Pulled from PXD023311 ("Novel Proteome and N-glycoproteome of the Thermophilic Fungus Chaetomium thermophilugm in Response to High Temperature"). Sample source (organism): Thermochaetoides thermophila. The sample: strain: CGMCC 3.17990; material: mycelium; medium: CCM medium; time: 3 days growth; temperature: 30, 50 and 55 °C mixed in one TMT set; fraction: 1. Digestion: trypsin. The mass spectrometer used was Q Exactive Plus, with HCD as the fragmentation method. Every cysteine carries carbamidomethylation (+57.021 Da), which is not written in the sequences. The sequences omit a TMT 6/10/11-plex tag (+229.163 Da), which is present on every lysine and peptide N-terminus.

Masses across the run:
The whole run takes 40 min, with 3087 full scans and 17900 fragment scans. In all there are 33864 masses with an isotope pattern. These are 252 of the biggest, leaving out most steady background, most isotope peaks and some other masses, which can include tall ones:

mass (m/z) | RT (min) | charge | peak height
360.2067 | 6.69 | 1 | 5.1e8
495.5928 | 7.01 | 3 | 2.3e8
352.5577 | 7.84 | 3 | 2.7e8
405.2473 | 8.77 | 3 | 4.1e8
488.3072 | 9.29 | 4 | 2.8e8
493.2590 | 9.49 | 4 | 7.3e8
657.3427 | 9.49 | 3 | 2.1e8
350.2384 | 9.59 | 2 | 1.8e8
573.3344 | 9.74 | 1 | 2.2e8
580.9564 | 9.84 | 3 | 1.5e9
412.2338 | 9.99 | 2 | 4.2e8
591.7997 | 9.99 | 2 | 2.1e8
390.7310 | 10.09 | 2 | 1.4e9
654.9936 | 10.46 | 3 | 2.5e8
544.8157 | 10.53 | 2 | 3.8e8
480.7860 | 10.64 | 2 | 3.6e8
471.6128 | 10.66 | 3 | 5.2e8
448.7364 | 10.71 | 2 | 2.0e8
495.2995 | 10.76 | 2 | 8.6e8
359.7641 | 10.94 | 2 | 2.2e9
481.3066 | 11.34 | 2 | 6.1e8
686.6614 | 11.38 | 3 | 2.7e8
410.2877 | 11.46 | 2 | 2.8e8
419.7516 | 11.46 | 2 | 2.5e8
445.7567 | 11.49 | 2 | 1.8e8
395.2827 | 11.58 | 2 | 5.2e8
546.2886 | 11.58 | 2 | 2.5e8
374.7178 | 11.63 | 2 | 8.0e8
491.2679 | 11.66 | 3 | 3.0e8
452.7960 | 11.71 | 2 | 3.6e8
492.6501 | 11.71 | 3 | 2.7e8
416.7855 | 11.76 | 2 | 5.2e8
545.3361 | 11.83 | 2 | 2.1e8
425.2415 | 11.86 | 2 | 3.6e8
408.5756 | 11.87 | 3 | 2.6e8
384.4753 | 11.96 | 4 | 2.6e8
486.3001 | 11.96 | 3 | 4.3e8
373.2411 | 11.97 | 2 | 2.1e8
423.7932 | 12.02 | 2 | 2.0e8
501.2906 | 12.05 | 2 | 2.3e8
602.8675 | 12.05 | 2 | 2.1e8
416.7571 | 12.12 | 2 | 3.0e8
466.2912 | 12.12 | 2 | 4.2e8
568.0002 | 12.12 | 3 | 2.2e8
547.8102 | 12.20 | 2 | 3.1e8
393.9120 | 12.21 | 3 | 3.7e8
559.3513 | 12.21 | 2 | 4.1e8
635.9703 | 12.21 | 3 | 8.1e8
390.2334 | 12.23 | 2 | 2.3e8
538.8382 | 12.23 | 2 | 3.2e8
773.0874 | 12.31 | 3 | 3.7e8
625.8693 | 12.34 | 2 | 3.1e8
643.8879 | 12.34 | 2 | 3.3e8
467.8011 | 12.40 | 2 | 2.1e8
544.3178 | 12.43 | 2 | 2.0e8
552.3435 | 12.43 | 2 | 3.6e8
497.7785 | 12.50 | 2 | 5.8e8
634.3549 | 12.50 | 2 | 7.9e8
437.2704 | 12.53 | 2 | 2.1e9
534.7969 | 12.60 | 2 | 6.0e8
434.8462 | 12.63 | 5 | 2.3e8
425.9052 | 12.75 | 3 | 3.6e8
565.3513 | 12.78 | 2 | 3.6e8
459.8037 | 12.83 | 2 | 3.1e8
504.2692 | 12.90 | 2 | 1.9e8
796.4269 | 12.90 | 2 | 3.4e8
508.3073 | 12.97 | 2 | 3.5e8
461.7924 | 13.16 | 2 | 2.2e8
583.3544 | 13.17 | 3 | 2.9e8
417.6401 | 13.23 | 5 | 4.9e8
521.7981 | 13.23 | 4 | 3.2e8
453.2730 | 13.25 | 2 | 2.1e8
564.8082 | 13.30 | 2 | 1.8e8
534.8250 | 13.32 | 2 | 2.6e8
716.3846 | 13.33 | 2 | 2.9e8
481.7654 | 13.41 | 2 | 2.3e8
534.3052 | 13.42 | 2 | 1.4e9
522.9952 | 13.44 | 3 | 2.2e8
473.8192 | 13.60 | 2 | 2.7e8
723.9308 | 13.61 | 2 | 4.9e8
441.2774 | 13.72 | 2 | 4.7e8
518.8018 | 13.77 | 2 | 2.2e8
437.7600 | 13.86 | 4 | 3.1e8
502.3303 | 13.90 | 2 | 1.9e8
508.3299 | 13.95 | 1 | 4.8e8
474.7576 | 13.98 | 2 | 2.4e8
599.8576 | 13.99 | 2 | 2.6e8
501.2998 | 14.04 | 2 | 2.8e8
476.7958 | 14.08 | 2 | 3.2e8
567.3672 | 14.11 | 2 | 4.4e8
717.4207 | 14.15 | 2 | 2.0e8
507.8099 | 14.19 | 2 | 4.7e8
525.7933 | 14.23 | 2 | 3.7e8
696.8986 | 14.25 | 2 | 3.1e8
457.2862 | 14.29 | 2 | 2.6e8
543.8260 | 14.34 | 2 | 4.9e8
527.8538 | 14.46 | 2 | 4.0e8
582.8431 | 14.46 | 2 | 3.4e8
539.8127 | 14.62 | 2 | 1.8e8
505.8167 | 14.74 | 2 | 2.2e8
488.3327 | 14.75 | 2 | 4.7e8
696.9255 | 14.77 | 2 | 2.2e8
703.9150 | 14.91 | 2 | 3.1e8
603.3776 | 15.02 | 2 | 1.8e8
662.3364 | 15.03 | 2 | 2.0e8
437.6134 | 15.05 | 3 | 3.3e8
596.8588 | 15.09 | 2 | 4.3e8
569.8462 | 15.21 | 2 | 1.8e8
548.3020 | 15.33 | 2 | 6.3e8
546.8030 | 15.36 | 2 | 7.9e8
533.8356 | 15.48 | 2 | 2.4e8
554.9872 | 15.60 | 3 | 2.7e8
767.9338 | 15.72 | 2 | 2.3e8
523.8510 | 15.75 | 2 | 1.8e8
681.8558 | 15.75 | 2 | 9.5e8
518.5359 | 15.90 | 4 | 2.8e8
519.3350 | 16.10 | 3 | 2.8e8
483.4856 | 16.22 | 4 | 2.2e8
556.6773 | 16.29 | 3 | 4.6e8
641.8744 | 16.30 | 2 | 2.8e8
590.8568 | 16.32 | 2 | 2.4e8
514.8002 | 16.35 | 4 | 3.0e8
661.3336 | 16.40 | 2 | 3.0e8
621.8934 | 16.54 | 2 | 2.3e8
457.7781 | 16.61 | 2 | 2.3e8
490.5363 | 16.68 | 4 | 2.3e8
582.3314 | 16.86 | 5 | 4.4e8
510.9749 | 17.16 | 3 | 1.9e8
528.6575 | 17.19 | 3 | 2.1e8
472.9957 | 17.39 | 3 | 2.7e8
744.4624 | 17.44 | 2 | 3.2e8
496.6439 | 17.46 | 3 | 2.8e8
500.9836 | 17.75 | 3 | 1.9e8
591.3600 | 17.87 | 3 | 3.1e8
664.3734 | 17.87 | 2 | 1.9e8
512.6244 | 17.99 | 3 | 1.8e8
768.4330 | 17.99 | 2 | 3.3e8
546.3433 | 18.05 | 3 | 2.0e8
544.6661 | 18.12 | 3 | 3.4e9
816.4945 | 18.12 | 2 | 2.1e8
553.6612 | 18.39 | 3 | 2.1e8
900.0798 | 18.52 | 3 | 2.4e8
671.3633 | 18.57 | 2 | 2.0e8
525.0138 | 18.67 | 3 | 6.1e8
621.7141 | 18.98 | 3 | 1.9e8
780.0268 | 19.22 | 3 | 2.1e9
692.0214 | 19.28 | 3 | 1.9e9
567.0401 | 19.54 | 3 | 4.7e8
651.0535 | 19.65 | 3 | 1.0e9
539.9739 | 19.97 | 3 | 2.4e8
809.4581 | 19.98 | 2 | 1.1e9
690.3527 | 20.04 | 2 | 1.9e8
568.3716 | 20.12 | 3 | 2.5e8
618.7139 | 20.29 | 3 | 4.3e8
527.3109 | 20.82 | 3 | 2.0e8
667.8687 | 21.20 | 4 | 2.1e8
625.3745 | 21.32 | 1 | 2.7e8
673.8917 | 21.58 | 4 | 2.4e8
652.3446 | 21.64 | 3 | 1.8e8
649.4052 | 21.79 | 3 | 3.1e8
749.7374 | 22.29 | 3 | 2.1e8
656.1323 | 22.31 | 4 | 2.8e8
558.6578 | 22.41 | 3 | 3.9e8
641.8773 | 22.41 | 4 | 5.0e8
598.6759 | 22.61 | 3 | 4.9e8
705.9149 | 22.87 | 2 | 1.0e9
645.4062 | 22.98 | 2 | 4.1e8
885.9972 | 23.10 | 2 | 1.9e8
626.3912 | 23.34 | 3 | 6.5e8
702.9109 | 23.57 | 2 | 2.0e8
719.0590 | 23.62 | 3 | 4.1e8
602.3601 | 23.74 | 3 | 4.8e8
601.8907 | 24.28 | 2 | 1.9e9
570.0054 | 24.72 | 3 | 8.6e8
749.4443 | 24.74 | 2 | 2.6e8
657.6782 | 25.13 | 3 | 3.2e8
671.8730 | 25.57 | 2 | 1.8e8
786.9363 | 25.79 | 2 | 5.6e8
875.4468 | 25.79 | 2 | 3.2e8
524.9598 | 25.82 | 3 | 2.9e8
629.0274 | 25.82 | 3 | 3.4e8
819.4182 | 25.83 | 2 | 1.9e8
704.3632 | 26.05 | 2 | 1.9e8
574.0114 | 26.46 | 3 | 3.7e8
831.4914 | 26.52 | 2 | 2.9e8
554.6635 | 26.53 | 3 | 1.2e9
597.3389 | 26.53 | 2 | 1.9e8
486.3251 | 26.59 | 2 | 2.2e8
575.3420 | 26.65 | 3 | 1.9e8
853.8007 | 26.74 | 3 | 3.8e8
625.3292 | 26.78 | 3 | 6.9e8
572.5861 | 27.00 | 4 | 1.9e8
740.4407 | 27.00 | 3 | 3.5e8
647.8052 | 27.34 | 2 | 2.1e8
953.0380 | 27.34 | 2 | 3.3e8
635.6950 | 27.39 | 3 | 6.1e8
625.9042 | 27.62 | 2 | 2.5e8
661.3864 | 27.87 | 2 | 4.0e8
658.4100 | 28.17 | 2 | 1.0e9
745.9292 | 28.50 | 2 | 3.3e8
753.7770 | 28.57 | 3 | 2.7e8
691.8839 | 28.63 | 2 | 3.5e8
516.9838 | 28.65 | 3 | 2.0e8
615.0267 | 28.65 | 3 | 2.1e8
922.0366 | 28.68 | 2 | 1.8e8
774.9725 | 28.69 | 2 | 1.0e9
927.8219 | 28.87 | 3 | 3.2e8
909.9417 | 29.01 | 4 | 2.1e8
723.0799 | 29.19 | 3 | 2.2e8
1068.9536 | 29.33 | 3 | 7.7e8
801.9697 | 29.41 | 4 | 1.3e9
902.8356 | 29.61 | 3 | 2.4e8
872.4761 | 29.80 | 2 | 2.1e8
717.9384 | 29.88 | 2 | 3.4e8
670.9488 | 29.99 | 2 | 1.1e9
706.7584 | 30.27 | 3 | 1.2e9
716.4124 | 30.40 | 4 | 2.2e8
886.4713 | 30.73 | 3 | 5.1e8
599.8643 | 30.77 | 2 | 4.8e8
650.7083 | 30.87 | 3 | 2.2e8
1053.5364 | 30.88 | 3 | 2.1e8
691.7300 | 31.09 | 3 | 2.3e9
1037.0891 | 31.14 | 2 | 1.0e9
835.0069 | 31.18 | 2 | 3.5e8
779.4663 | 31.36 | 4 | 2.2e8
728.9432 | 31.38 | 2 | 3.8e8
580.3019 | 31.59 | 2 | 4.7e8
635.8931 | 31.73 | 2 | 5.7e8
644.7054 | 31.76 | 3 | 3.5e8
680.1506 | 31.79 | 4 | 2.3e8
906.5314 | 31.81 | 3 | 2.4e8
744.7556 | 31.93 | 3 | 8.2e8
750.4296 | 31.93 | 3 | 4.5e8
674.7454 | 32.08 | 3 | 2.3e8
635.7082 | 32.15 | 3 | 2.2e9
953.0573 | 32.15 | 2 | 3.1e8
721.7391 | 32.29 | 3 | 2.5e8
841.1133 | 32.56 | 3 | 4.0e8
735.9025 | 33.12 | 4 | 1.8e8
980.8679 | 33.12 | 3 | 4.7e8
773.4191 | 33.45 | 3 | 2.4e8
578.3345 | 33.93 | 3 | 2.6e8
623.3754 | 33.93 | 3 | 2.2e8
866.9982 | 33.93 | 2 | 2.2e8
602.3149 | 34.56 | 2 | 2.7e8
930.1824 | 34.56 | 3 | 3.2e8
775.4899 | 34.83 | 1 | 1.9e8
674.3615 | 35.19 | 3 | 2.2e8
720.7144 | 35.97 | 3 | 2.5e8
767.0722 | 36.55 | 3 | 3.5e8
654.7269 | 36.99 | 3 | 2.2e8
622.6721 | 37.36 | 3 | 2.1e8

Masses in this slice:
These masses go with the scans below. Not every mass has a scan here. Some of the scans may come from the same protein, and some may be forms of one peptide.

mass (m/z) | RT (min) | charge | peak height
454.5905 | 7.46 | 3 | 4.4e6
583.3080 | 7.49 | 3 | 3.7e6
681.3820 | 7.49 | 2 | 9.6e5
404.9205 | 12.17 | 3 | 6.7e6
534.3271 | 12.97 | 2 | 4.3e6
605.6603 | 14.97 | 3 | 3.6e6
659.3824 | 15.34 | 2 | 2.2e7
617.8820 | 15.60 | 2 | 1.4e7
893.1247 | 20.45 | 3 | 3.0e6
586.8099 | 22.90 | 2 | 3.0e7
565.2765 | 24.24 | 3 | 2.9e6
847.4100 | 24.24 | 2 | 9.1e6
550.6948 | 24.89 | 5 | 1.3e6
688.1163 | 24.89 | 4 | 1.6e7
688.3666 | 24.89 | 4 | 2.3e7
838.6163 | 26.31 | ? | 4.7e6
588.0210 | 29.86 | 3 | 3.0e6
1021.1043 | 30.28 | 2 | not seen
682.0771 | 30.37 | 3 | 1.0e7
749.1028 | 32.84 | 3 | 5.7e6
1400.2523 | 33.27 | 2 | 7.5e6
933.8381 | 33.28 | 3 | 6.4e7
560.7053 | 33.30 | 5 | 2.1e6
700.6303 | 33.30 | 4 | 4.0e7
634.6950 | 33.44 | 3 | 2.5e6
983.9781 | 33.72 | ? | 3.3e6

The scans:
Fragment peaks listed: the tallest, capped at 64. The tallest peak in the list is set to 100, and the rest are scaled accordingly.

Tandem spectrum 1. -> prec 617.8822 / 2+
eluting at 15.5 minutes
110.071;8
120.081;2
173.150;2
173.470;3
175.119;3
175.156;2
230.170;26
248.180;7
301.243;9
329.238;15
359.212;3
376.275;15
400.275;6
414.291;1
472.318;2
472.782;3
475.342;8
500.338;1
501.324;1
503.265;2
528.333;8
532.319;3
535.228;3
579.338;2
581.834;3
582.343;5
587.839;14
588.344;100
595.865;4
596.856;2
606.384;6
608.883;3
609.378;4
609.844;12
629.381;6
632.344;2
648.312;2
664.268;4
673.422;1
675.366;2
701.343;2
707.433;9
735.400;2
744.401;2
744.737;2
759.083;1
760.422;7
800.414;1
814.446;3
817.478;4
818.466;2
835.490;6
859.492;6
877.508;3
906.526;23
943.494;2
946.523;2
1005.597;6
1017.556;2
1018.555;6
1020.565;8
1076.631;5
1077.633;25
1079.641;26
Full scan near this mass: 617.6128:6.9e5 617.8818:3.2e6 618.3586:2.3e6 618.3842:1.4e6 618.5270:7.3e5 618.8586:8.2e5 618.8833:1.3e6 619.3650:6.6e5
Explained peaks: y1 at 376.28 | y2 at 475.34 | y3 at 606.38 | y4 at 707.43 | y5 at 835.49 | y6 at 906.53 | b1 at 329.24 | b2 at 400.28 | b3 at 528.33 | b4 at 629.38 | b5 at 760.42 | b6 at 859.49 | y5-H2O at 817.48 | y5-NH3 at 818.47 | a1 at 301.24 | a3 at 500.34 | p-H2O^2+ at 608.88 | whole tag at 230.17
Rank 1: VAQTMVK
Reliability: 99%
Source protein: Importin N-terminal domain-containing protein (CTHT_0036850, G0S7M4, Chaetomium thermophilum)

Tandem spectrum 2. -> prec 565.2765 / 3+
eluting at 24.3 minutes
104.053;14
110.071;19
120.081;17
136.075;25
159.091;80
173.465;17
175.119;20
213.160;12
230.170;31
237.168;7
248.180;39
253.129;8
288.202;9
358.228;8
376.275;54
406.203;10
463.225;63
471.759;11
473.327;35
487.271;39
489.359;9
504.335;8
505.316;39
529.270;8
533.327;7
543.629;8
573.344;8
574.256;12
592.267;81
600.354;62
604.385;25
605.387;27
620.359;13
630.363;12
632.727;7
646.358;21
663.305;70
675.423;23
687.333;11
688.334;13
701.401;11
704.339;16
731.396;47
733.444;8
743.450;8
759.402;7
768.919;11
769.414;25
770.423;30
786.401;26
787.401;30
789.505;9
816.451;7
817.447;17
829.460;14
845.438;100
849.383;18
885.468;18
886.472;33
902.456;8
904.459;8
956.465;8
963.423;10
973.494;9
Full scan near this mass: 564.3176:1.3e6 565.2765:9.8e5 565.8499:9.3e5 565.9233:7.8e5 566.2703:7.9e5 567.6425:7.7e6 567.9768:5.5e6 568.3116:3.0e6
Explained peaks: y1 at 175.12 | y4 at 406.20 | y5 at 463.23 | y6 at 592.27 | y7 at 663.31 | y8 at 849.38 | y9 at 963.42 | b1 at 358.23 | b2 at 487.27 | b3 at 600.35 | b4 at 731.40 | b5 at 845.44 | y6-H2O at 574.26 | a5 at 817.45 | immonium M at 104.05 | immonium W at 159.09 | whole tag at 230.17
Rank 1: QELMNWAEGGSSR
Reliability: 99%
Source protein: Importin N-terminal domain-containing protein (CTHT_0036850, G0S7M4, Chaetomium thermophilum)

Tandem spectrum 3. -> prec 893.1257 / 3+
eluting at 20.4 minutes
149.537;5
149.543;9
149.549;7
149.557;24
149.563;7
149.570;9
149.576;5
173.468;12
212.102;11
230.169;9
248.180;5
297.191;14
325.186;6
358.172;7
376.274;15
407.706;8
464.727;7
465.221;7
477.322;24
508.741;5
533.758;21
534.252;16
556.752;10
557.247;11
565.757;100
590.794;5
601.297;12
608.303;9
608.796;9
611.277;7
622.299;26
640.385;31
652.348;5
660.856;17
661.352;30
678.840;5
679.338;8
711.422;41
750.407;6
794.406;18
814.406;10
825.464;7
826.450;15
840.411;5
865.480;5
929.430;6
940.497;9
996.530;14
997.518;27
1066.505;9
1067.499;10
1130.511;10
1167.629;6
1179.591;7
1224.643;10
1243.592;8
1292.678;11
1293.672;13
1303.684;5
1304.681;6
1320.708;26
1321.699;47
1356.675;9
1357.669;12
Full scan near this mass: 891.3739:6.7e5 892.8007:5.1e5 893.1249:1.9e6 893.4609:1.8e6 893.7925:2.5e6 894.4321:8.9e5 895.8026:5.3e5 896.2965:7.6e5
Explained peaks: y1 at 376.27 | y2 at 477.32 | y3 at 640.39 | y4 at 711.42 | y5 at 826.45 | y6 at 940.50 | y7 at 997.52 | y9 at 1167.63 | y10 at 1224.64 | y11 at 1321.70 | y11^2+ at 661.35 | b3 at 601.30 | b5^2+ at 358.17 | b6 at 814.41 | b6^2+ at 407.71 | b7^2+ at 464.73 | b9 at 1130.51 | b9^2+ at 565.76 | b10 at 1243.59 | b10^2+ at 622.30 | b11 at 1356.68 | b11^2+ at 678.84 | y11-H2O at 1303.68 | y11-NH3 at 1304.68 | y11-H2O^2+ at 652.35 | b6-CH4SO at 750.41 | b9-CH4SO at 1066.51 | b9-H2O^2+ at 556.75 | b9-NH3^2+ at 557.25 | b10-CH4SO at 1179.59 | b11-CH4SO at 1292.68 | int(PGG) at 212.10 | int(LPGG) at 325.19 | whole tag at 230.17 | b9-CH4SO iso1 at 1067.50 | b11-CH4SO iso1 at 1293.67 | b11 iso1 at 1357.67
Rank 1: M(ox)SHGGVNSDILPGGIGNN(deam)AYTK
Reliability: 85%
Lower-ranked matches: M(ox)SHGGVNSDILPGGIGN(deam)NAYTK - 10%
The site of the modification is ambiguous.
Source protein: Allergen Asp f 4 (CTHT_0055620, G0SC22, Chaetomium thermophilum)

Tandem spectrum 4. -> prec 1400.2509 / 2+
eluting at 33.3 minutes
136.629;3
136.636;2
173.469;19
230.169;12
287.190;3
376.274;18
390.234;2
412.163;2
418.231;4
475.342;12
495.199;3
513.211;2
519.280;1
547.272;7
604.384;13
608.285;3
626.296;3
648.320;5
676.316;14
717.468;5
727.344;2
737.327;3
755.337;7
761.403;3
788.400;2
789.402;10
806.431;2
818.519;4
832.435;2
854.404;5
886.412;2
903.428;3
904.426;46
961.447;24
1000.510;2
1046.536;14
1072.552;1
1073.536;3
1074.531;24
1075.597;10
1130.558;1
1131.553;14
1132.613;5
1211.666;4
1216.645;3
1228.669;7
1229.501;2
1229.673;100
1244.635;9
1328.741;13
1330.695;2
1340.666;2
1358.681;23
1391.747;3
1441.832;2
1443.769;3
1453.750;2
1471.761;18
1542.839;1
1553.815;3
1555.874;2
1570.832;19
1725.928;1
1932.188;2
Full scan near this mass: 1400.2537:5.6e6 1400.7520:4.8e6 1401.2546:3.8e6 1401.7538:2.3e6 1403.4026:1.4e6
Explained peaks: y1 at 376.27 | y2 at 475.34 | y3 at 604.38 | y4 at 717.47 | y5 at 818.52 | y7 at 1075.60 | y8 at 1132.61 | y9 at 1229.67 | y10 at 1328.74 | y11 at 1441.83 | y12 at 1555.87 | b1 at 287.19 | b2 at 418.23 | b3 at 547.27 | b4 at 676.32 | b5 at 789.40 | b6 at 904.43 | b7 at 961.45 | b8 at 1074.53 | b9 at 1131.55 | b10 at 1244.64 | b11 at 1358.68 | b12 at 1471.76 | b13 at 1570.83 | y9-H2O at 1211.67 | b6-H2O at 886.41 | b11-H2O at 1340.67 | b12-H2O at 1453.75 | b13-NH3 at 1553.82 | a2 at 390.23 | a3 at 519.28 | a4 at 648.32 | a5 at 761.40 | a8 at 1046.54 | a10 at 1216.65 | a12 at 1443.77 | a13 at 1542.84 | p-NH3^2+ at 1391.75 | int(PGPC) at 412.16 | int(PGPCT) at 513.21 | int(PGPCTI) at 626.30 | whole tag at 230.17
Rank 1: GMEELDGIGLNIVPGPCTIEVK
Reliability: 99%
Source protein: Allergen Asp f 4 (CTHT_0055620, G0SC22, Chaetomium thermophilum)

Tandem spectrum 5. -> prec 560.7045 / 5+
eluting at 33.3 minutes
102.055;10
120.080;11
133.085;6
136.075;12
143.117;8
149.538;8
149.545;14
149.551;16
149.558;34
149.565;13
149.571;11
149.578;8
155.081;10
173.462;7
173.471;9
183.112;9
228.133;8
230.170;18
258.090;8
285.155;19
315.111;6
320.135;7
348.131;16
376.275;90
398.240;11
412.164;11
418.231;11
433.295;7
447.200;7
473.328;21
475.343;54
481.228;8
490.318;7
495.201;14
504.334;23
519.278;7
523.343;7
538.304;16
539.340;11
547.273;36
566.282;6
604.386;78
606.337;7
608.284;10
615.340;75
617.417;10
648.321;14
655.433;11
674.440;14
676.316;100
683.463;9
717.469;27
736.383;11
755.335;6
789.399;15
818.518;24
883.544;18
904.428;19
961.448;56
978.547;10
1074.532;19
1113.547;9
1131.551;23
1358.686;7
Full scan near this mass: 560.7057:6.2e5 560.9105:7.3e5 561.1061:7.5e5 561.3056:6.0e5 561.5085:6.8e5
Same neutral mass as scan 4, at another charge and at about the same time. The peaks in common include scan 4's b8, b9, b11, y1, y2, y3, y4 and y5.
Explained peaks: y1 at 376.28 | y2 at 475.34 | y3 at 604.39 | y4 at 717.47 | y5 at 818.52 | y6 at 978.55 | y7^2+ at 538.30 | y9^2+ at 615.34 | b2 at 418.23 | b3 at 547.27 | b4 at 676.32 | b5 at 789.40 | b6 at 904.43 | b7 at 961.45 | b8 at 1074.53 | b9 at 1131.55 | b11 at 1358.69 | y9-H2O^2+ at 606.34 | b9-H2O at 1113.55 | a3 at 519.28 | a4 at 648.32 | int(PG) at 155.08 | int(LN) at 228.13 | int(PC) at 258.09 | int(GLN) at 285.16 | int(GPC) at 315.11 | int(IGLN) at 398.24 | int(PGPC) at 412.16 | immonium E at 102.06 | whole tag at 230.17
Rank 1: GMEELDGIGLNIVPGPCTIEVK
Reliability: 99%
Source protein: Allergen Asp f 4 (CTHT_0055620, G0SC22, Chaetomium thermophilum)

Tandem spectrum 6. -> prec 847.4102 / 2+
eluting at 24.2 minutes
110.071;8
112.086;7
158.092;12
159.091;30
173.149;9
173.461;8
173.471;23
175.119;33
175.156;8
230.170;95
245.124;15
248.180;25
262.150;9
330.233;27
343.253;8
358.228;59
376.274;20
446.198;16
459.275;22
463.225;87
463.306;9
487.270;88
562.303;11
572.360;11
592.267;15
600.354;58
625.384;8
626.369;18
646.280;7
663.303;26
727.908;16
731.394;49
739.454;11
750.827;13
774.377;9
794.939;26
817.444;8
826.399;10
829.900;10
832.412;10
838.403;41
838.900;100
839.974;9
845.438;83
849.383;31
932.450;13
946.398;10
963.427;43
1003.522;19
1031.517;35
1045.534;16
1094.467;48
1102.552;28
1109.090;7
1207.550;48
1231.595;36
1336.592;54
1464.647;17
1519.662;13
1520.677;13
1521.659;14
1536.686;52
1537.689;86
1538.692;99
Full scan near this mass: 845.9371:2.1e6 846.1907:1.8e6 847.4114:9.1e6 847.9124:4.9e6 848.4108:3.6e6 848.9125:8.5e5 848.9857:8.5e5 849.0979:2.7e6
The same neutral mass as scan 2, at another charge and at about the same time. Recurring here: scan 2's b4, b5, y1, y5, y6, y7, y8 and y9.
Explained peaks: y1 at 175.12 | y2 at 262.15 | y5 at 463.23 | y6 at 592.27 | y7 at 663.30 | y8 at 849.38 | y9 at 963.43 | y10 at 1094.47 | y11 at 1207.55 | y12 at 1336.59 | b1 at 358.23 | b2 at 487.27 | b3 at 600.35 | b4 at 731.39 | b5 at 845.44 | b6 at 1031.52 | b7 at 1102.55 | b8 at 1231.60 | y1-NH3 at 158.09 | y2-NH3 at 245.12 | y5-NH3 at 446.20 | y7-NH3 at 646.28 | y9-NH3 at 946.40 | a1 at 330.23 | a2 at 459.28 | a3 at 572.36 | a5 at 817.44 | a6 at 1003.52 | p-H2O^2+ at 838.40 | p-NH3^2+ at 838.90 | immonium R-NH3 at 112.09 | immonium W at 159.09 | whole tag at 230.17
Rank 1: QELMNWAEGGSSR
Reliability: 99%
Source protein: Importin N-terminal domain-containing protein (CTHT_0036850, G0S7M4, Chaetomium thermophilum)

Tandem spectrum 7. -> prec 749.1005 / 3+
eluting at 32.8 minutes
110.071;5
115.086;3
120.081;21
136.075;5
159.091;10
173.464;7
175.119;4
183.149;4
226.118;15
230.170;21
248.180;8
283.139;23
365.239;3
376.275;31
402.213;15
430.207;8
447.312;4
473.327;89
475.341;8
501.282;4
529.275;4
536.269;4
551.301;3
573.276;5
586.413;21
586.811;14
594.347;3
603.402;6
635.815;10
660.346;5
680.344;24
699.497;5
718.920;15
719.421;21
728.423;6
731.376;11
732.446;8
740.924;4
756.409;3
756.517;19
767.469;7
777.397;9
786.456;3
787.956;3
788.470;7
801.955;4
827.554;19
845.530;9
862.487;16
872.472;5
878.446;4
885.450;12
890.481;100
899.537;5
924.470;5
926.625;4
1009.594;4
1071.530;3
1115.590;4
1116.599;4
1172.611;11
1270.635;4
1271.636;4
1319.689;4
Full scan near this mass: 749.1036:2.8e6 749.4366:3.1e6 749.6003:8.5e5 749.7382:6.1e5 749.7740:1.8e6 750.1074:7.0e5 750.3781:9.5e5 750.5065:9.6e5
Explained peaks: y1 at 376.28 | y2 at 473.33 | y3 at 586.41 | y4 at 699.50 | y5 at 756.52 | y6 at 827.55 | y7 at 926.63 | b3 at 551.30 | b4 at 680.34 | b5 at 777.40 | b6 at 890.48 | b8 at 1115.59 | b9 at 1172.61 | b10 at 1319.69 | b6-H2O at 872.47 | a1 at 365.24 | a6 at 862.49 | int(PQ) at 226.12 | int(PQG) at 283.14 | int(PQGF) at 430.21 | int(PQGFV) at 529.28 | immonium F at 120.08 | immonium Y at 136.08 | whole tag at 230.17 | b8 iso1 at 1116.60
Rank 1: YGTEPLPQGFVAGILPK
Reliability: 99%
Source protein: Importin N-terminal domain-containing protein (CTHT_0036850, G0S7M4, Chaetomium thermophilum)

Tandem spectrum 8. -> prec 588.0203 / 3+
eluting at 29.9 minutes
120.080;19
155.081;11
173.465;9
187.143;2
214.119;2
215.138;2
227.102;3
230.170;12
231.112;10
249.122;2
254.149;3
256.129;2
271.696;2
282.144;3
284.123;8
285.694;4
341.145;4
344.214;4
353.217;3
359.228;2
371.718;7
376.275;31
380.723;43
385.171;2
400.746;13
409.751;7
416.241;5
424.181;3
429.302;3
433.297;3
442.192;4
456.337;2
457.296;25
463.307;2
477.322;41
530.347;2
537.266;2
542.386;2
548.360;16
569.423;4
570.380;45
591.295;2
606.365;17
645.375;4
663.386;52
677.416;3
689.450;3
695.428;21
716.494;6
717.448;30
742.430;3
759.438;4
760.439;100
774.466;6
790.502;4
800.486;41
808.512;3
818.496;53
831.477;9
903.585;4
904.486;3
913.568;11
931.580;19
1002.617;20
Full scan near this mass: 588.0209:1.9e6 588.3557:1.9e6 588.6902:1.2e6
Explained peaks: y1 at 376.28 | y2 at 477.32 | y3 at 606.37 | y4 at 663.39 | y5 at 760.44 | y5^2+ at 380.72 | y6 at 831.48 | y6^2+ at 416.24 | b1 at 344.21 | b2 at 457.30 | b3 at 570.38 | b4 at 717.45 | b5 at 818.50 | b6 at 931.58 | b7 at 1002.62 | y4-H2O at 645.38 | y5-H2O at 742.43 | y5-H2O^2+ at 371.72 | b5-H2O at 800.49 | b6-H2O at 913.57 | a2 at 429.30 | a3 at 542.39 | a4 at 689.45 | a5 at 790.50 | a6 at 903.59 | int(PG) at 155.08 | int(TL-CO) at 187.14 | int(TL) at 215.14 | int(FT-H2O) at 231.11 | int(FT) at 249.12 | int(PGE) at 284.12 | int(PGET) at 385.17 | immonium F at 120.08 | whole tag at 230.17
Rank 1: NLIFTLAPGETK
Reliability: 99%
Source protein: Allergen Asp f 4 (CTHT_0055620, G0SC22, Chaetomium thermophilum)

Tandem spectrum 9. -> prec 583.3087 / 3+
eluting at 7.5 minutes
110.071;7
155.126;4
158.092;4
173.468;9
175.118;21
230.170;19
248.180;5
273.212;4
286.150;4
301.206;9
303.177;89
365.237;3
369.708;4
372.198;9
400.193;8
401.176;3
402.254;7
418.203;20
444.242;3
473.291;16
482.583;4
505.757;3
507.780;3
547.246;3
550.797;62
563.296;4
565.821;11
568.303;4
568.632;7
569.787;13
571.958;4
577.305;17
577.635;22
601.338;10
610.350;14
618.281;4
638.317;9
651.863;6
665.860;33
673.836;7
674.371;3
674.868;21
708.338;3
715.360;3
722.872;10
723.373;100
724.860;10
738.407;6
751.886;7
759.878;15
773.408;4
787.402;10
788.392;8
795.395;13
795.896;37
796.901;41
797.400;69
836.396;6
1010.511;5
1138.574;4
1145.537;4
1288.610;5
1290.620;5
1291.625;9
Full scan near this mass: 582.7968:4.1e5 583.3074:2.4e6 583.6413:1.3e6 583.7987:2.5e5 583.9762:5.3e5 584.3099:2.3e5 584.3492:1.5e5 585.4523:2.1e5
Explained peaks: y1 at 175.12 | y5 at 610.35 | y6 at 738.41 | y6^2+ at 369.71 | b8 at 1010.51 | b9 at 1138.57 | b12^2+ at 751.89 | b13^2+ at 787.40 | y1-NH3 at 158.09 | p-H2O^3+ at 577.31 | p-NH3^3+ at 577.64 | immonium H at 110.07 | whole tag at 230.17
Rank 1: NGPQSPAEQRAHAR
Reliability: 45%
Source protein: Uncharacterized protein (CTHT_0026090, G0S6A8, Chaetomium thermophilum), if the peptide is right

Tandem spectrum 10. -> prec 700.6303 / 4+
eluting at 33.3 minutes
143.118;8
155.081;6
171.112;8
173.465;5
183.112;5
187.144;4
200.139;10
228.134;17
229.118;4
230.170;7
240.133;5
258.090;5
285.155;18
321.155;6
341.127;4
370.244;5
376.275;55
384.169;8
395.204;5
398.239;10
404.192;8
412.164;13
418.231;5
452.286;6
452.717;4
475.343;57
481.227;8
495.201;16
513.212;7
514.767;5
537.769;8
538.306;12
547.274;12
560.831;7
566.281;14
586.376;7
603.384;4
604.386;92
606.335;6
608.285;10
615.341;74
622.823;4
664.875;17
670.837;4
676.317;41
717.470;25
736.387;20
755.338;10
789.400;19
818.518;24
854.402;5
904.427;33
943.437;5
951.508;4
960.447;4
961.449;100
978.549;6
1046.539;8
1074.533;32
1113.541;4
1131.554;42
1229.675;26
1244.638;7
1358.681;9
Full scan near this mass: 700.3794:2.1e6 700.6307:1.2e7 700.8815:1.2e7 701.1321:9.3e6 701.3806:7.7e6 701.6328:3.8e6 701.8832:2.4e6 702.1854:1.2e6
The same neutral mass as scan 4, in a different charge state and at about the same time. The peaks in common include that scan's b10, b11, y1, y2, y3, y4, y5 and y9.
Explained peaks: y1 at 376.28 | y2 at 475.34 | y3 at 604.39 | y4 at 717.47 | y5 at 818.52 | y6 at 978.55 | y7^2+ at 538.31 | y9 at 1229.68 | y9^2+ at 615.34 | y10^2+ at 664.88 | b2 at 418.23 | b3 at 547.27 | b4 at 676.32 | b5 at 789.40 | b6 at 904.43 | b7 at 961.45 | b8 at 1074.53 | b9 at 1131.55 | b10 at 1244.64 | b11 at 1358.68 | y3-H2O at 586.38 | y9-H2O^2+ at 606.34 | b7-H2O at 943.44 | b9-H2O at 1113.54 | a8 at 1046.54 | int(GI-CO) at 143.12 | int(PG) at 155.08 | int(GI) at 171.11 | int(LN-CO) at 200.14 | int(LN) at 228.13 | int(LD) at 229.12 | int(PC) at 258.09 | int(GLN) at 285.16 | int(IGLN) at 398.24 | int(PGPC) at 412.16 | int(PGPCT) at 513.21 | whole tag at 230.17
Rank 1: GMEELDGIGLNIVPGPCTIEVK
Reliability: 99%
Source protein: Allergen Asp f 4 (CTHT_0055620, G0SC22, Chaetomium thermophilum)

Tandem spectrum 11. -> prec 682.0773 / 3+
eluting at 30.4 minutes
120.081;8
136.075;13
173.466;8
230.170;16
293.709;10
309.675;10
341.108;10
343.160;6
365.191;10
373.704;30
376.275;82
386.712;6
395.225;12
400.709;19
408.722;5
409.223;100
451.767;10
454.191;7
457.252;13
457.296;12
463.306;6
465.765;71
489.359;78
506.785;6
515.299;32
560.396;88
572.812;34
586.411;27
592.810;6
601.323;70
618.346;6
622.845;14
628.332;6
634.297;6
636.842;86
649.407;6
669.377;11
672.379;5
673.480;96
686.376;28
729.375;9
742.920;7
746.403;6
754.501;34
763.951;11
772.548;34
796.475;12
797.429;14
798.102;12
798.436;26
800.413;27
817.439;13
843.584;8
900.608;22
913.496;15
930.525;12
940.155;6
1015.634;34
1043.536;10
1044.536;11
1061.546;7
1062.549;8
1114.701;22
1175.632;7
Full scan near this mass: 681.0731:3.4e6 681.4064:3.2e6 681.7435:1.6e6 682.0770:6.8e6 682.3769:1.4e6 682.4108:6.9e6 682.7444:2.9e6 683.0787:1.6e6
Explained peaks: y1 at 376.28 | y2 at 489.36 | y3 at 586.41 | y3^2+ at 293.71 | y5 at 754.50 | b2 at 457.30 | b4 at 669.38 | b5 at 797.43 | b7 at 1061.55 | b7-H2O at 1043.54 | immonium Y at 136.08 | whole tag at 230.17 | b5 iso1 at 798.44 | b7-H2O iso1 at 1044.54 | b7 iso1 at 1062.55
Rank 1: LNPDQYTIIPAPLK as its M+3 isotope
Reliability: 99%
Source protein: Importin N-terminal domain-containing protein (CTHT_0036850, G0S7M4, Chaetomium thermophilum)

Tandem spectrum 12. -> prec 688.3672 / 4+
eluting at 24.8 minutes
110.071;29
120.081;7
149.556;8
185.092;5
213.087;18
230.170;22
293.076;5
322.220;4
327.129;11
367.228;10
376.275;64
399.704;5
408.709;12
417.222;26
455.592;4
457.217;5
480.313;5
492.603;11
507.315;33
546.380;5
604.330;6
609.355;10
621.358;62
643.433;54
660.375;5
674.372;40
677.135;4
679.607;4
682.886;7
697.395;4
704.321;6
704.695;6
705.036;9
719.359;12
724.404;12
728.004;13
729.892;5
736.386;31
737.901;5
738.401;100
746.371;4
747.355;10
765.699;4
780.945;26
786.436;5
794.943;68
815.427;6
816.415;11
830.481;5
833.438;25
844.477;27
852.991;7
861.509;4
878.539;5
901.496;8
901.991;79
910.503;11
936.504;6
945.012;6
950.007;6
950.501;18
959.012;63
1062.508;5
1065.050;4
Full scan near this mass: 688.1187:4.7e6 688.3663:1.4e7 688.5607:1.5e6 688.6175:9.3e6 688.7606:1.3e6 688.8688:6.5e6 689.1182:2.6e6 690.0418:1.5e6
Explained peaks: y1 at 376.28 | y2 at 507.32 | y3 at 621.36 | y4 at 736.39 | y5 at 833.44 | y5^2+ at 417.22 | y7 at 1062.51 | b1 at 367.23 | b2 at 480.31 | b3 at 609.36 | b5 at 878.54 | b9^2+ at 674.37 | b10^2+ at 738.40 | b10^3+ at 492.60 | b11^2+ at 794.94 | b12^2+ at 844.48 | b13^2+ at 901.99 | b14^2+ at 959.01 | b16^2+ at 1065.05 | y3-NH3 at 604.33 | y4-NH3 at 719.36 | y5-H2O at 815.43 | y5-NH3 at 816.42 | y5-NH3^2+ at 408.71 | b5-NH3 at 861.51 | b10-NH3^2+ at 729.89 | b11-NH3^2+ at 786.44 | b14-H2O^2+ at 950.01 | b14-NH3^2+ at 950.50 | int(PD-CO) at 185.09 | int(PD) at 213.09 | int(DNP) at 327.13 | immonium H at 110.07 | whole tag at 230.17
Rank 1: HLELRPGWEQLVDNPDNMK as its M+1 isotope
Reliability: 99%
Source protein: MEMO1 family protein (CTHT_0048080, G0SAX0, Chaetomium thermophilum)

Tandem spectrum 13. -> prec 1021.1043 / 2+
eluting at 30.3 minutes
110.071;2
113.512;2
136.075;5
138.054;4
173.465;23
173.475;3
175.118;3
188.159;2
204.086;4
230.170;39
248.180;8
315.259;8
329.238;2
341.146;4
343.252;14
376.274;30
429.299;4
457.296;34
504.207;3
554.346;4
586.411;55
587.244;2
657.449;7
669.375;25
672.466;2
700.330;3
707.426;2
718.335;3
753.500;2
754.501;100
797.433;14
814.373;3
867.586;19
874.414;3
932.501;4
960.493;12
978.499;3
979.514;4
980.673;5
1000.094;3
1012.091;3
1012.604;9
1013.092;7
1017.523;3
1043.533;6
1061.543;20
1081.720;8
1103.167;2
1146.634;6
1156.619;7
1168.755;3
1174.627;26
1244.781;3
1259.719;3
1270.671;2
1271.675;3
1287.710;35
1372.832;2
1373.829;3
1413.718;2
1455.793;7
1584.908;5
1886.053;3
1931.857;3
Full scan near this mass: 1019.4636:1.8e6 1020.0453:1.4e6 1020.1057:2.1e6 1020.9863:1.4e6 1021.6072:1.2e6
Explained peaks: y1 at 376.27 | y3 at 586.41 | y4 at 657.45 | y5 at 754.50 | y6 at 867.59 | y7 at 980.67 | y8 at 1081.72 | y9 at 1244.78 | y10 at 1372.83 | y12 at 1584.91 | b1 at 343.25 | b2 at 457.30 | b3 at 554.35 | b4 at 669.38 | b5 at 797.43 | b6 at 960.49 | b7 at 1061.54 | b8 at 1174.63 | b9 at 1287.71 | b11 at 1455.79 | b7-H2O at 1043.53 | b8-H2O at 1156.62 | b9-NH3 at 1270.67 | a1 at 315.26 | a2 at 429.30 | a6 at 932.50 | a8 at 1146.63 | a9 at 1259.72 | p-H2O^2+ at 1012.09 | p-NH3^2+ at 1012.60 | int(PDQ) at 341.15 | int(PDQY) at 504.21 | int(PDQYTI) at 718.34 | immonium Y at 136.08 | whole tag at 230.17 | b9-NH3 iso1 at 1271.68 | y10 iso1 at 1373.83
Rank 1: LNPDQYTIIPAPLK
Reliability: 99%
Source protein: Importin N-terminal domain-containing protein (CTHT_0036850, G0S7M4, Chaetomium thermophilum)

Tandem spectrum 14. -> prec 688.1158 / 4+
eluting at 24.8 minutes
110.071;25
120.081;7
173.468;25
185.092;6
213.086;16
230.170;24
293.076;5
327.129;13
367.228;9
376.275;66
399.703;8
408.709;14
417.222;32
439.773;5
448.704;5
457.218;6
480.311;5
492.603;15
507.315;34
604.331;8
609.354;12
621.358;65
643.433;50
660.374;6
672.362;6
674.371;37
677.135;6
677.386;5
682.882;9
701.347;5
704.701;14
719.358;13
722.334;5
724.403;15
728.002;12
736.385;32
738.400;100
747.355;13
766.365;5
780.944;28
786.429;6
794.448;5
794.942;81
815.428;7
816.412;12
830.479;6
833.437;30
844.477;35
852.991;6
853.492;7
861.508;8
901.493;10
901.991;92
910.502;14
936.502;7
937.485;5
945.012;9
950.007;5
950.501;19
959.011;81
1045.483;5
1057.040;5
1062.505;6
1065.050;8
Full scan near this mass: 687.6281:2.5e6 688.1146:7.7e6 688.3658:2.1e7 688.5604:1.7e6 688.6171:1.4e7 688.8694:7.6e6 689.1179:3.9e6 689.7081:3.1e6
Explained peaks: y1 at 376.28 | y2 at 507.32 | y3 at 621.36 | y4 at 736.39 | y5 at 833.44 | y5^2+ at 417.22 | y7 at 1062.51 | b1 at 367.23 | b2 at 480.31 | b3 at 609.35 | b5^2+ at 439.77 | b9^2+ at 674.37 | b10^2+ at 738.40 | b10^3+ at 492.60 | b11^2+ at 794.94 | b12^2+ at 844.48 | b13^2+ at 901.99 | b14^2+ at 959.01 | b16^2+ at 1065.05 | y3-NH3 at 604.33 | y4-NH3 at 719.36 | y5-H2O at 815.43 | y5-NH3 at 816.41 | y5-NH3^2+ at 408.71 | y7-NH3 at 1045.48 | b5-NH3 at 861.51 | b11-NH3^2+ at 786.43 | b14-H2O^2+ at 950.01 | b14-NH3^2+ at 950.50 | int(PD-CO) at 185.09 | int(PD) at 213.09 | int(DNP) at 327.13 | immonium H at 110.07 | whole tag at 230.17
Rank 1: HLELRPGWEQLVDNPDNMK
Reliability: 99%
Source protein: MEMO1 family protein (CTHT_0048080, G0SAX0, Chaetomium thermophilum)

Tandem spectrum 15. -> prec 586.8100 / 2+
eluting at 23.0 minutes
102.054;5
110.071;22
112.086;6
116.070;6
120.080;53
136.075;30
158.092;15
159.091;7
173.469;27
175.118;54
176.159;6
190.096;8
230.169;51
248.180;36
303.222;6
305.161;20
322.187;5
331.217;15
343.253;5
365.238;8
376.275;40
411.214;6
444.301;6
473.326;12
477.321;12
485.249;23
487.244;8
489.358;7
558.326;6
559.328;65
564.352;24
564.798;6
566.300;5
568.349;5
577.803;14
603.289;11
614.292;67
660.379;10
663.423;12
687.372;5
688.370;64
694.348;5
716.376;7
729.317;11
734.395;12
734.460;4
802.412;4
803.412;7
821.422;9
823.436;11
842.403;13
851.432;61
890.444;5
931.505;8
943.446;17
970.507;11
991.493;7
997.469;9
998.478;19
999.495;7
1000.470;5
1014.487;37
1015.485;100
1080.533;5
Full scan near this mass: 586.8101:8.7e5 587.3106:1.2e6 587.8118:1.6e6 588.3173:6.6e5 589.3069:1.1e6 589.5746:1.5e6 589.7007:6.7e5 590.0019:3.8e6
Explained peaks: y1 at 175.12 | y2 at 322.19 | y3 at 485.25 | y4 at 614.29 | y5 at 729.32 | y6 at 842.40 | b1 at 331.22 | b2 at 444.30 | b3 at 559.33 | b4 at 688.37 | b5 at 851.43 | y1-NH3 at 158.09 | y2-NH3 at 305.16 | a1 at 303.22 | a4 at 660.38 | a5 at 823.44 | p-H2O^2+ at 577.80 | immonium E at 102.05 | immonium R-NH3 at 112.09 | immonium F at 120.08 | immonium Y at 136.08 | whole tag at 230.17
Rank 1: TIDEYFR
Reliability: 99%
Source protein: Gylcosyl hydrolase 115 C-terminal domain-containing protein (CTHT_0018210, G0S2R7, Chaetomium thermophilum)

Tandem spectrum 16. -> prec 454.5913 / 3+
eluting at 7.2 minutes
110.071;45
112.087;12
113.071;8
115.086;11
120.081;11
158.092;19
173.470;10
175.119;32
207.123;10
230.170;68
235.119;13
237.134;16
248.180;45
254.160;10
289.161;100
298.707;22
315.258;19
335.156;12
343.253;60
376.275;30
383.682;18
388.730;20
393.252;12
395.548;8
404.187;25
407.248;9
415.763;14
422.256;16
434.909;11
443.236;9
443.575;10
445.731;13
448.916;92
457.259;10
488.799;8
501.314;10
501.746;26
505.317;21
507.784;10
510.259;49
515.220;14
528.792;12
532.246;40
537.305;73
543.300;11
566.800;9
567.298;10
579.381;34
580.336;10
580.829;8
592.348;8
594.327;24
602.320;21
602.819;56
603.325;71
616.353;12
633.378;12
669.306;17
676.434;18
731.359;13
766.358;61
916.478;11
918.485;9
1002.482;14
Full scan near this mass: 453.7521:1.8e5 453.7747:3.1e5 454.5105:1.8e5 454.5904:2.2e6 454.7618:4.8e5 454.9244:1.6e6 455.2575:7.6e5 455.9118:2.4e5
Explained peaks: y1 at 175.12 | y3 at 289.16 | y4 at 404.19 | y5 at 532.25 | y6 at 669.31 | y6^2+ at 335.16 | y7 at 766.36 | y7^2+ at 383.68 | y9^2+ at 510.26 | b1 at 343.25 | b3^2+ at 298.71 | b5^2+ at 415.76 | b7^2+ at 537.31 | b9^2+ at 594.33 | y1-NH3 at 158.09 | y5-NH3 at 515.22 | y9-NH3 at 1002.48 | y9-NH3^2+ at 501.75 | b3-NH3 at 579.38 | b4-NH3 at 676.43 | b5-NH3^2+ at 407.25 | b7-NH3^2+ at 528.79 | a1 at 315.26 | p-NH3^3+ at 448.92 | int(PH-CO) at 207.12 | int(PH) at 235.12 | int(PR) at 254.16 | int(PRPHQN(deam)) at 731.36 | immonium H at 110.07 | immonium R-NH3 at 112.09 | whole tag at 230.17
Rank 1: IPRPHQN(deam)GGR
Reliability: 99%
Source protein: Putative autophagy protein (CTHT_0002060, G0RZ84, Chaetomium thermophilum)

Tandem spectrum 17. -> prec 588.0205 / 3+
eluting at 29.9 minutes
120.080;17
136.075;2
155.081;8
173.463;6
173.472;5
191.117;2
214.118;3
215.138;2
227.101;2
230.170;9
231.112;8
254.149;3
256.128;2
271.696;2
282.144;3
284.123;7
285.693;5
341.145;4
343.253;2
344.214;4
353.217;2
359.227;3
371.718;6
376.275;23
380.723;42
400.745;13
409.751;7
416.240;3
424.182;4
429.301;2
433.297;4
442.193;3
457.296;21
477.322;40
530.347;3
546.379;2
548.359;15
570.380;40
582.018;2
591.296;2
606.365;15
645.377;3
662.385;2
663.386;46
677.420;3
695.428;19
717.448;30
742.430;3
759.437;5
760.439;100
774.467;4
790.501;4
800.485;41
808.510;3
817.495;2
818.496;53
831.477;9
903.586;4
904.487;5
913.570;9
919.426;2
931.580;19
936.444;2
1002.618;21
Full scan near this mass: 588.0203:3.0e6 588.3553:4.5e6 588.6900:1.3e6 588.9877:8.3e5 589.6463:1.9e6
The same precursor as scan 8 and at about the same time. The peaks in common include scan 8's y1, y2, y3, y4, y5, y5^2+, y6 and y6^2+.
Explained peaks: y1 at 376.28 | y2 at 477.32 | y3 at 606.37 | y4 at 663.39 | y5 at 760.44 | y5^2+ at 380.72 | y6 at 831.48 | y6^2+ at 416.24 | b1 at 344.21 | b2 at 457.30 | b3 at 570.38 | b4 at 717.45 | b5 at 818.50 | b6 at 931.58 | b7 at 1002.62 | y4-H2O at 645.38 | y5-H2O at 742.43 | y5-H2O^2+ at 371.72 | b5-H2O at 800.49 | b6-H2O at 913.57 | a2 at 429.30 | a5 at 790.50 | a6 at 903.59 | p-H2O^3+ at 582.02 | int(PG) at 155.08 | int(TL) at 215.14 | int(PGE) at 284.12 | immonium F at 120.08 | whole tag at 230.17
Rank 1: NLIFTLAPGETK
Reliability: 99%
Source protein: Allergen Asp f 4 (CTHT_0055620, G0SC22, Chaetomium thermophilum)

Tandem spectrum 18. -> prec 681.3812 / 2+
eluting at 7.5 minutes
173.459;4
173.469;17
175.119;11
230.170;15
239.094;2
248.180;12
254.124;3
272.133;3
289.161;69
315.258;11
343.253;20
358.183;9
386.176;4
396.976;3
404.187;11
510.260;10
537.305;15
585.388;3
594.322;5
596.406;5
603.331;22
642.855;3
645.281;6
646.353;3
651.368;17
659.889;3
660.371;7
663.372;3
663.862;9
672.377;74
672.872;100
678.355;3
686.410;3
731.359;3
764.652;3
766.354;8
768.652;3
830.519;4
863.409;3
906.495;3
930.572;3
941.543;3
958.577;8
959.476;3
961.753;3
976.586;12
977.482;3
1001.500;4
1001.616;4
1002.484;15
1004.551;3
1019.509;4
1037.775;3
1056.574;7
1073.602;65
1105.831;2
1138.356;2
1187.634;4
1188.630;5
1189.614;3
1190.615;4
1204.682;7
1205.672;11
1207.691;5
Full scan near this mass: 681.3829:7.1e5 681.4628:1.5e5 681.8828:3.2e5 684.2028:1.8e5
The same neutral mass as scan 16, in a different charge state and at about the same time. The peaks in common include that scan's b1, b7^2+, b9^2+, y1, y3, y4, y7 and y9^2+.
Explained peaks: y1 at 175.12 | y3 at 289.16 | y4 at 404.19 | y7 at 766.35 | y9 at 1019.51 | y9^2+ at 510.26 | b1 at 343.25 | b3 at 596.41 | b5 at 830.52 | b6 at 958.58 | b7 at 1073.60 | b7^2+ at 537.31 | b9 at 1187.63 | b9^2+ at 594.32 | y3-NH3 at 272.13 | y4-H2O at 386.18 | y9-NH3 at 1002.48 | b6-NH3 at 941.54 | b7-NH3 at 1056.57 | a1 at 315.26 | p-H2O^2+ at 672.38 | p-NH3^2+ at 672.87 | int(PRPHQN(deam)) at 731.36 | whole tag at 230.17 | b9 iso1 at 1188.63
Rank 1: IPRPHQN(deam)GGR
Reliability: 99%
Source protein: Putative autophagy protein (CTHT_0002060, G0RZ84, Chaetomium thermophilum)

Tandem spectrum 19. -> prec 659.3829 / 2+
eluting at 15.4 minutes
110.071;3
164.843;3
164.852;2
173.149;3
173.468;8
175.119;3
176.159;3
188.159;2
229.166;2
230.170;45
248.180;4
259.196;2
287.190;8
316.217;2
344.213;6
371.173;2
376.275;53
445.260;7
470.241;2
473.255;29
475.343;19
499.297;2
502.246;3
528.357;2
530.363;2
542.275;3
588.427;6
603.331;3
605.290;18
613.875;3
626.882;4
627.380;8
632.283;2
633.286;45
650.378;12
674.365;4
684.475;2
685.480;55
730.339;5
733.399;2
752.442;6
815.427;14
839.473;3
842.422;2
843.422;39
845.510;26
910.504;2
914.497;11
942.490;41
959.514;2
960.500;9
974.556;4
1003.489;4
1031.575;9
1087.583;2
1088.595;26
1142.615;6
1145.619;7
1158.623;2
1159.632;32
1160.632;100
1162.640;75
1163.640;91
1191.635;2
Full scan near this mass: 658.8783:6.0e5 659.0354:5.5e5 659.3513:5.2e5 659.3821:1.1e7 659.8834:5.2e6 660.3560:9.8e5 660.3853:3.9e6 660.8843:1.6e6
Explained peaks: y1 at 376.28 | y2 at 475.34 | y3 at 588.43 | y4 at 685.48 | y5 at 845.51 | y6 at 974.56 | y7 at 1031.58 | b1 at 287.19 | b2 at 344.21 | b3 at 473.26 | b4 at 633.29 | b5 at 730.34 | b6 at 843.42 | b7 at 942.49 | a1 at 259.20 | a2 at 316.22 | a3 at 445.26 | a4 at 605.29 | a6 at 815.43 | a7 at 914.50 | p-H2O^2+ at 650.38 | int(CPL) at 371.17 | int(CPLV) at 470.24 | whole tag at 230.17
Rank 1: GGECPLVK
Reliability: 99%
Source protein: Putative autophagy protein (CTHT_0002060, G0RZ84, Chaetomium thermophilum)

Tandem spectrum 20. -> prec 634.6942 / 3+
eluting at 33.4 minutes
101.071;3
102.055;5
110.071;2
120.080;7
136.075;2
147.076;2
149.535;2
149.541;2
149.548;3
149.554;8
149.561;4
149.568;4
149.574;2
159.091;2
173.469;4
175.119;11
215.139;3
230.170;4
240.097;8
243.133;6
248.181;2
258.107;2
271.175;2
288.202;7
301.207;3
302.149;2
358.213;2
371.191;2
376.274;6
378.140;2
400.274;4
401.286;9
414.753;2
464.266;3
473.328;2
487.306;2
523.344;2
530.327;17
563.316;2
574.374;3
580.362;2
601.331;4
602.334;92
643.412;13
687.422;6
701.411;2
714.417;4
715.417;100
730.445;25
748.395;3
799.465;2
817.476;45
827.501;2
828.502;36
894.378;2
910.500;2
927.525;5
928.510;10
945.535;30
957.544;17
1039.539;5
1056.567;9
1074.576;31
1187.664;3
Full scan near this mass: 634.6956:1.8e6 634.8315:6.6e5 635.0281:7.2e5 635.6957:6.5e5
Explained peaks: y1 at 175.12 | y2 at 288.20 | y3 at 401.29 | y4 at 530.33 | y5 at 643.41 | y6 at 730.45 | y7 at 817.48 | y8 at 945.54 | y9 at 1074.58 | y10 at 1187.66 | b1 at 301.21 | b2 at 400.27 | b3 at 487.31 | b4 at 602.33 | b5 at 715.42 | b6 at 828.50 | b7 at 957.54 | y2-NH3 at 271.18 | y7-H2O at 799.47 | y8-H2O at 927.53 | y8-NH3 at 928.51 | y8-H2O^2+ at 464.27 | y9-H2O at 1056.57 | a5 at 687.42 | int(IE-CO) at 215.14 | int(EQ-H2O) at 240.10 | int(IE) at 243.13 | int(EQ) at 258.11 | int(IEQ) at 371.19 | immonium Q at 101.07 | immonium E at 102.06 | whole tag at 230.17
Rank 1: AVSDIIEQSSIEILR
Reliability: 99%
Source protein: Mitochondrial escape protein 2 (CTHT_0007450, G0RYP8, Chaetomium thermophilum)

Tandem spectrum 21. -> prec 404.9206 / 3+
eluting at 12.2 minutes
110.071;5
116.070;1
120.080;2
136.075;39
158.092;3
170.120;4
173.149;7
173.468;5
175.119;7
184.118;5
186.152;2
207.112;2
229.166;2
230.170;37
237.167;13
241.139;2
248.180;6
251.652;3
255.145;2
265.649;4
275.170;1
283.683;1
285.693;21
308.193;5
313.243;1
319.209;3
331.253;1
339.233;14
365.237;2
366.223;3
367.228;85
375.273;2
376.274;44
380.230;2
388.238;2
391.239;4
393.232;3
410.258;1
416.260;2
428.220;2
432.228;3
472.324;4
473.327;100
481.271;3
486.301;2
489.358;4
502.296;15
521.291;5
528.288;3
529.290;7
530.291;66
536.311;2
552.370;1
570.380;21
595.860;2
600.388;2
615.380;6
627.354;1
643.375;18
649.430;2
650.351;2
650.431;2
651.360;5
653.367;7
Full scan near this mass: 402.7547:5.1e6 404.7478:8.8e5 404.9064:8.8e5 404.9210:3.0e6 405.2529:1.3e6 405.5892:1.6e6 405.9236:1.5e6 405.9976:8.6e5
Explained peaks: no ion series assigned
Rank 1: unassigned

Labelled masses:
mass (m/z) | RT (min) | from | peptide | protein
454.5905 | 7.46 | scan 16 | IPRPHQN(deam)GGR | Putative autophagy protein (G0RZ84)
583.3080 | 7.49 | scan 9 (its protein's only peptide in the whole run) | NGPQSPAEQRAHAR (only a guess) | Uncharacterized protein (G0S6A8), if the peptide is right (rests on one peptide)
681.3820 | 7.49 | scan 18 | IPRPHQN(deam)GGR | Putative autophagy protein (G0RZ84)
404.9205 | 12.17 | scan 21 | unassigned | -
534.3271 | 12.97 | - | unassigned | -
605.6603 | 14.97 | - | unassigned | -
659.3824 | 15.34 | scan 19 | GGECPLVK | Putative autophagy protein (G0RZ84)
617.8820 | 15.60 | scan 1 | VAQTMVK | Importin N-terminal domain-containing protein (G0S7M4)
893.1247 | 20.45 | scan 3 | M(ox)SHGGVNSDILPGGIGNN(deam)AYTK (site uncertain) | Allergen Asp f 4 (G0SC22)
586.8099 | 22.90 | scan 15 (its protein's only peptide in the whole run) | TIDEYFR | Gylcosyl hydrolase 115 C-terminal domain-containing protein (G0S2R7) (rests on one peptide)
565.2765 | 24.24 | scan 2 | QELMNWAEGGSSR | Importin N-terminal domain-containing protein (G0S7M4)
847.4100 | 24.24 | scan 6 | QELMNWAEGGSSR | Importin N-terminal domain-containing protein (G0S7M4)
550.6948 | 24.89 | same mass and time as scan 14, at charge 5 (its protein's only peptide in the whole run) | HLELRPGWEQLVDNPDNMK | MEMO1 family protein (G0SAX0) (rests on one peptide)
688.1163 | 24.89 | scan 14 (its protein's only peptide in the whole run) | HLELRPGWEQLVDNPDNMK | MEMO1 family protein (G0SAX0) (rests on one peptide)
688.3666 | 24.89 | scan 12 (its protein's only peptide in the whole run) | HLELRPGWEQLVDNPDNMK as its M+1 isotope | MEMO1 family protein (G0SAX0) (rests on one peptide)
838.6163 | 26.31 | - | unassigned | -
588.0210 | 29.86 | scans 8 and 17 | NLIFTLAPGETK | Allergen Asp f 4 (G0SC22)
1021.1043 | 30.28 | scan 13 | LNPDQYTIIPAPLK | Importin N-terminal domain-containing protein (G0S7M4)
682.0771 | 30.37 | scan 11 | LNPDQYTIIPAPLK as its M+3 isotope | Importin N-terminal domain-containing protein (G0S7M4)
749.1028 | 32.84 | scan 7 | YGTEPLPQGFVAGILPK | Importin N-terminal domain-containing protein (G0S7M4)
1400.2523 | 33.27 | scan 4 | GMEELDGIGLNIVPGPCTIEVK | Allergen Asp f 4 (G0SC22)
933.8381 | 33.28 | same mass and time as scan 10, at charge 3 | GMEELDGIGLNIVPGPCTIEVK | Allergen Asp f 4 (G0SC22)
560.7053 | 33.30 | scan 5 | GMEELDGIGLNIVPGPCTIEVK | Allergen Asp f 4 (G0SC22)
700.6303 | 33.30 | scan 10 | GMEELDGIGLNIVPGPCTIEVK | Allergen Asp f 4 (G0SC22)
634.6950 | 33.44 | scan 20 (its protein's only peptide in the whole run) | AVSDIIEQSSIEILR | Mitochondrial escape protein 2 (G0RYP8) (rests on one peptide)
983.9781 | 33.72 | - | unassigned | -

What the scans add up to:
- Scans 1, 2, 6, 7, 11 and 13: 4 peptides of Importin N-terminal domain-containing protein (CTHT_0036850, G0S7M4, Chaetomium thermophilum). These scans cover residues 679-695, 873-879, 898-911 and 969-981 of its 1027 residues.
- Scans 3, 4, 5, 8, 10 and 17: 3 peptides of Allergen Asp f 4 (CTHT_0055620, G0SC22, Chaetomium thermophilum). These scans cover residues 172-183 and 249-292 of its 297 residues.
- Scans 16, 18 and 19: 2 peptides of Putative autophagy protein (CTHT_0002060, G0RZ84, Chaetomium thermophilum). These scans cover residues 368-377 and 421-428 of its 446 residues.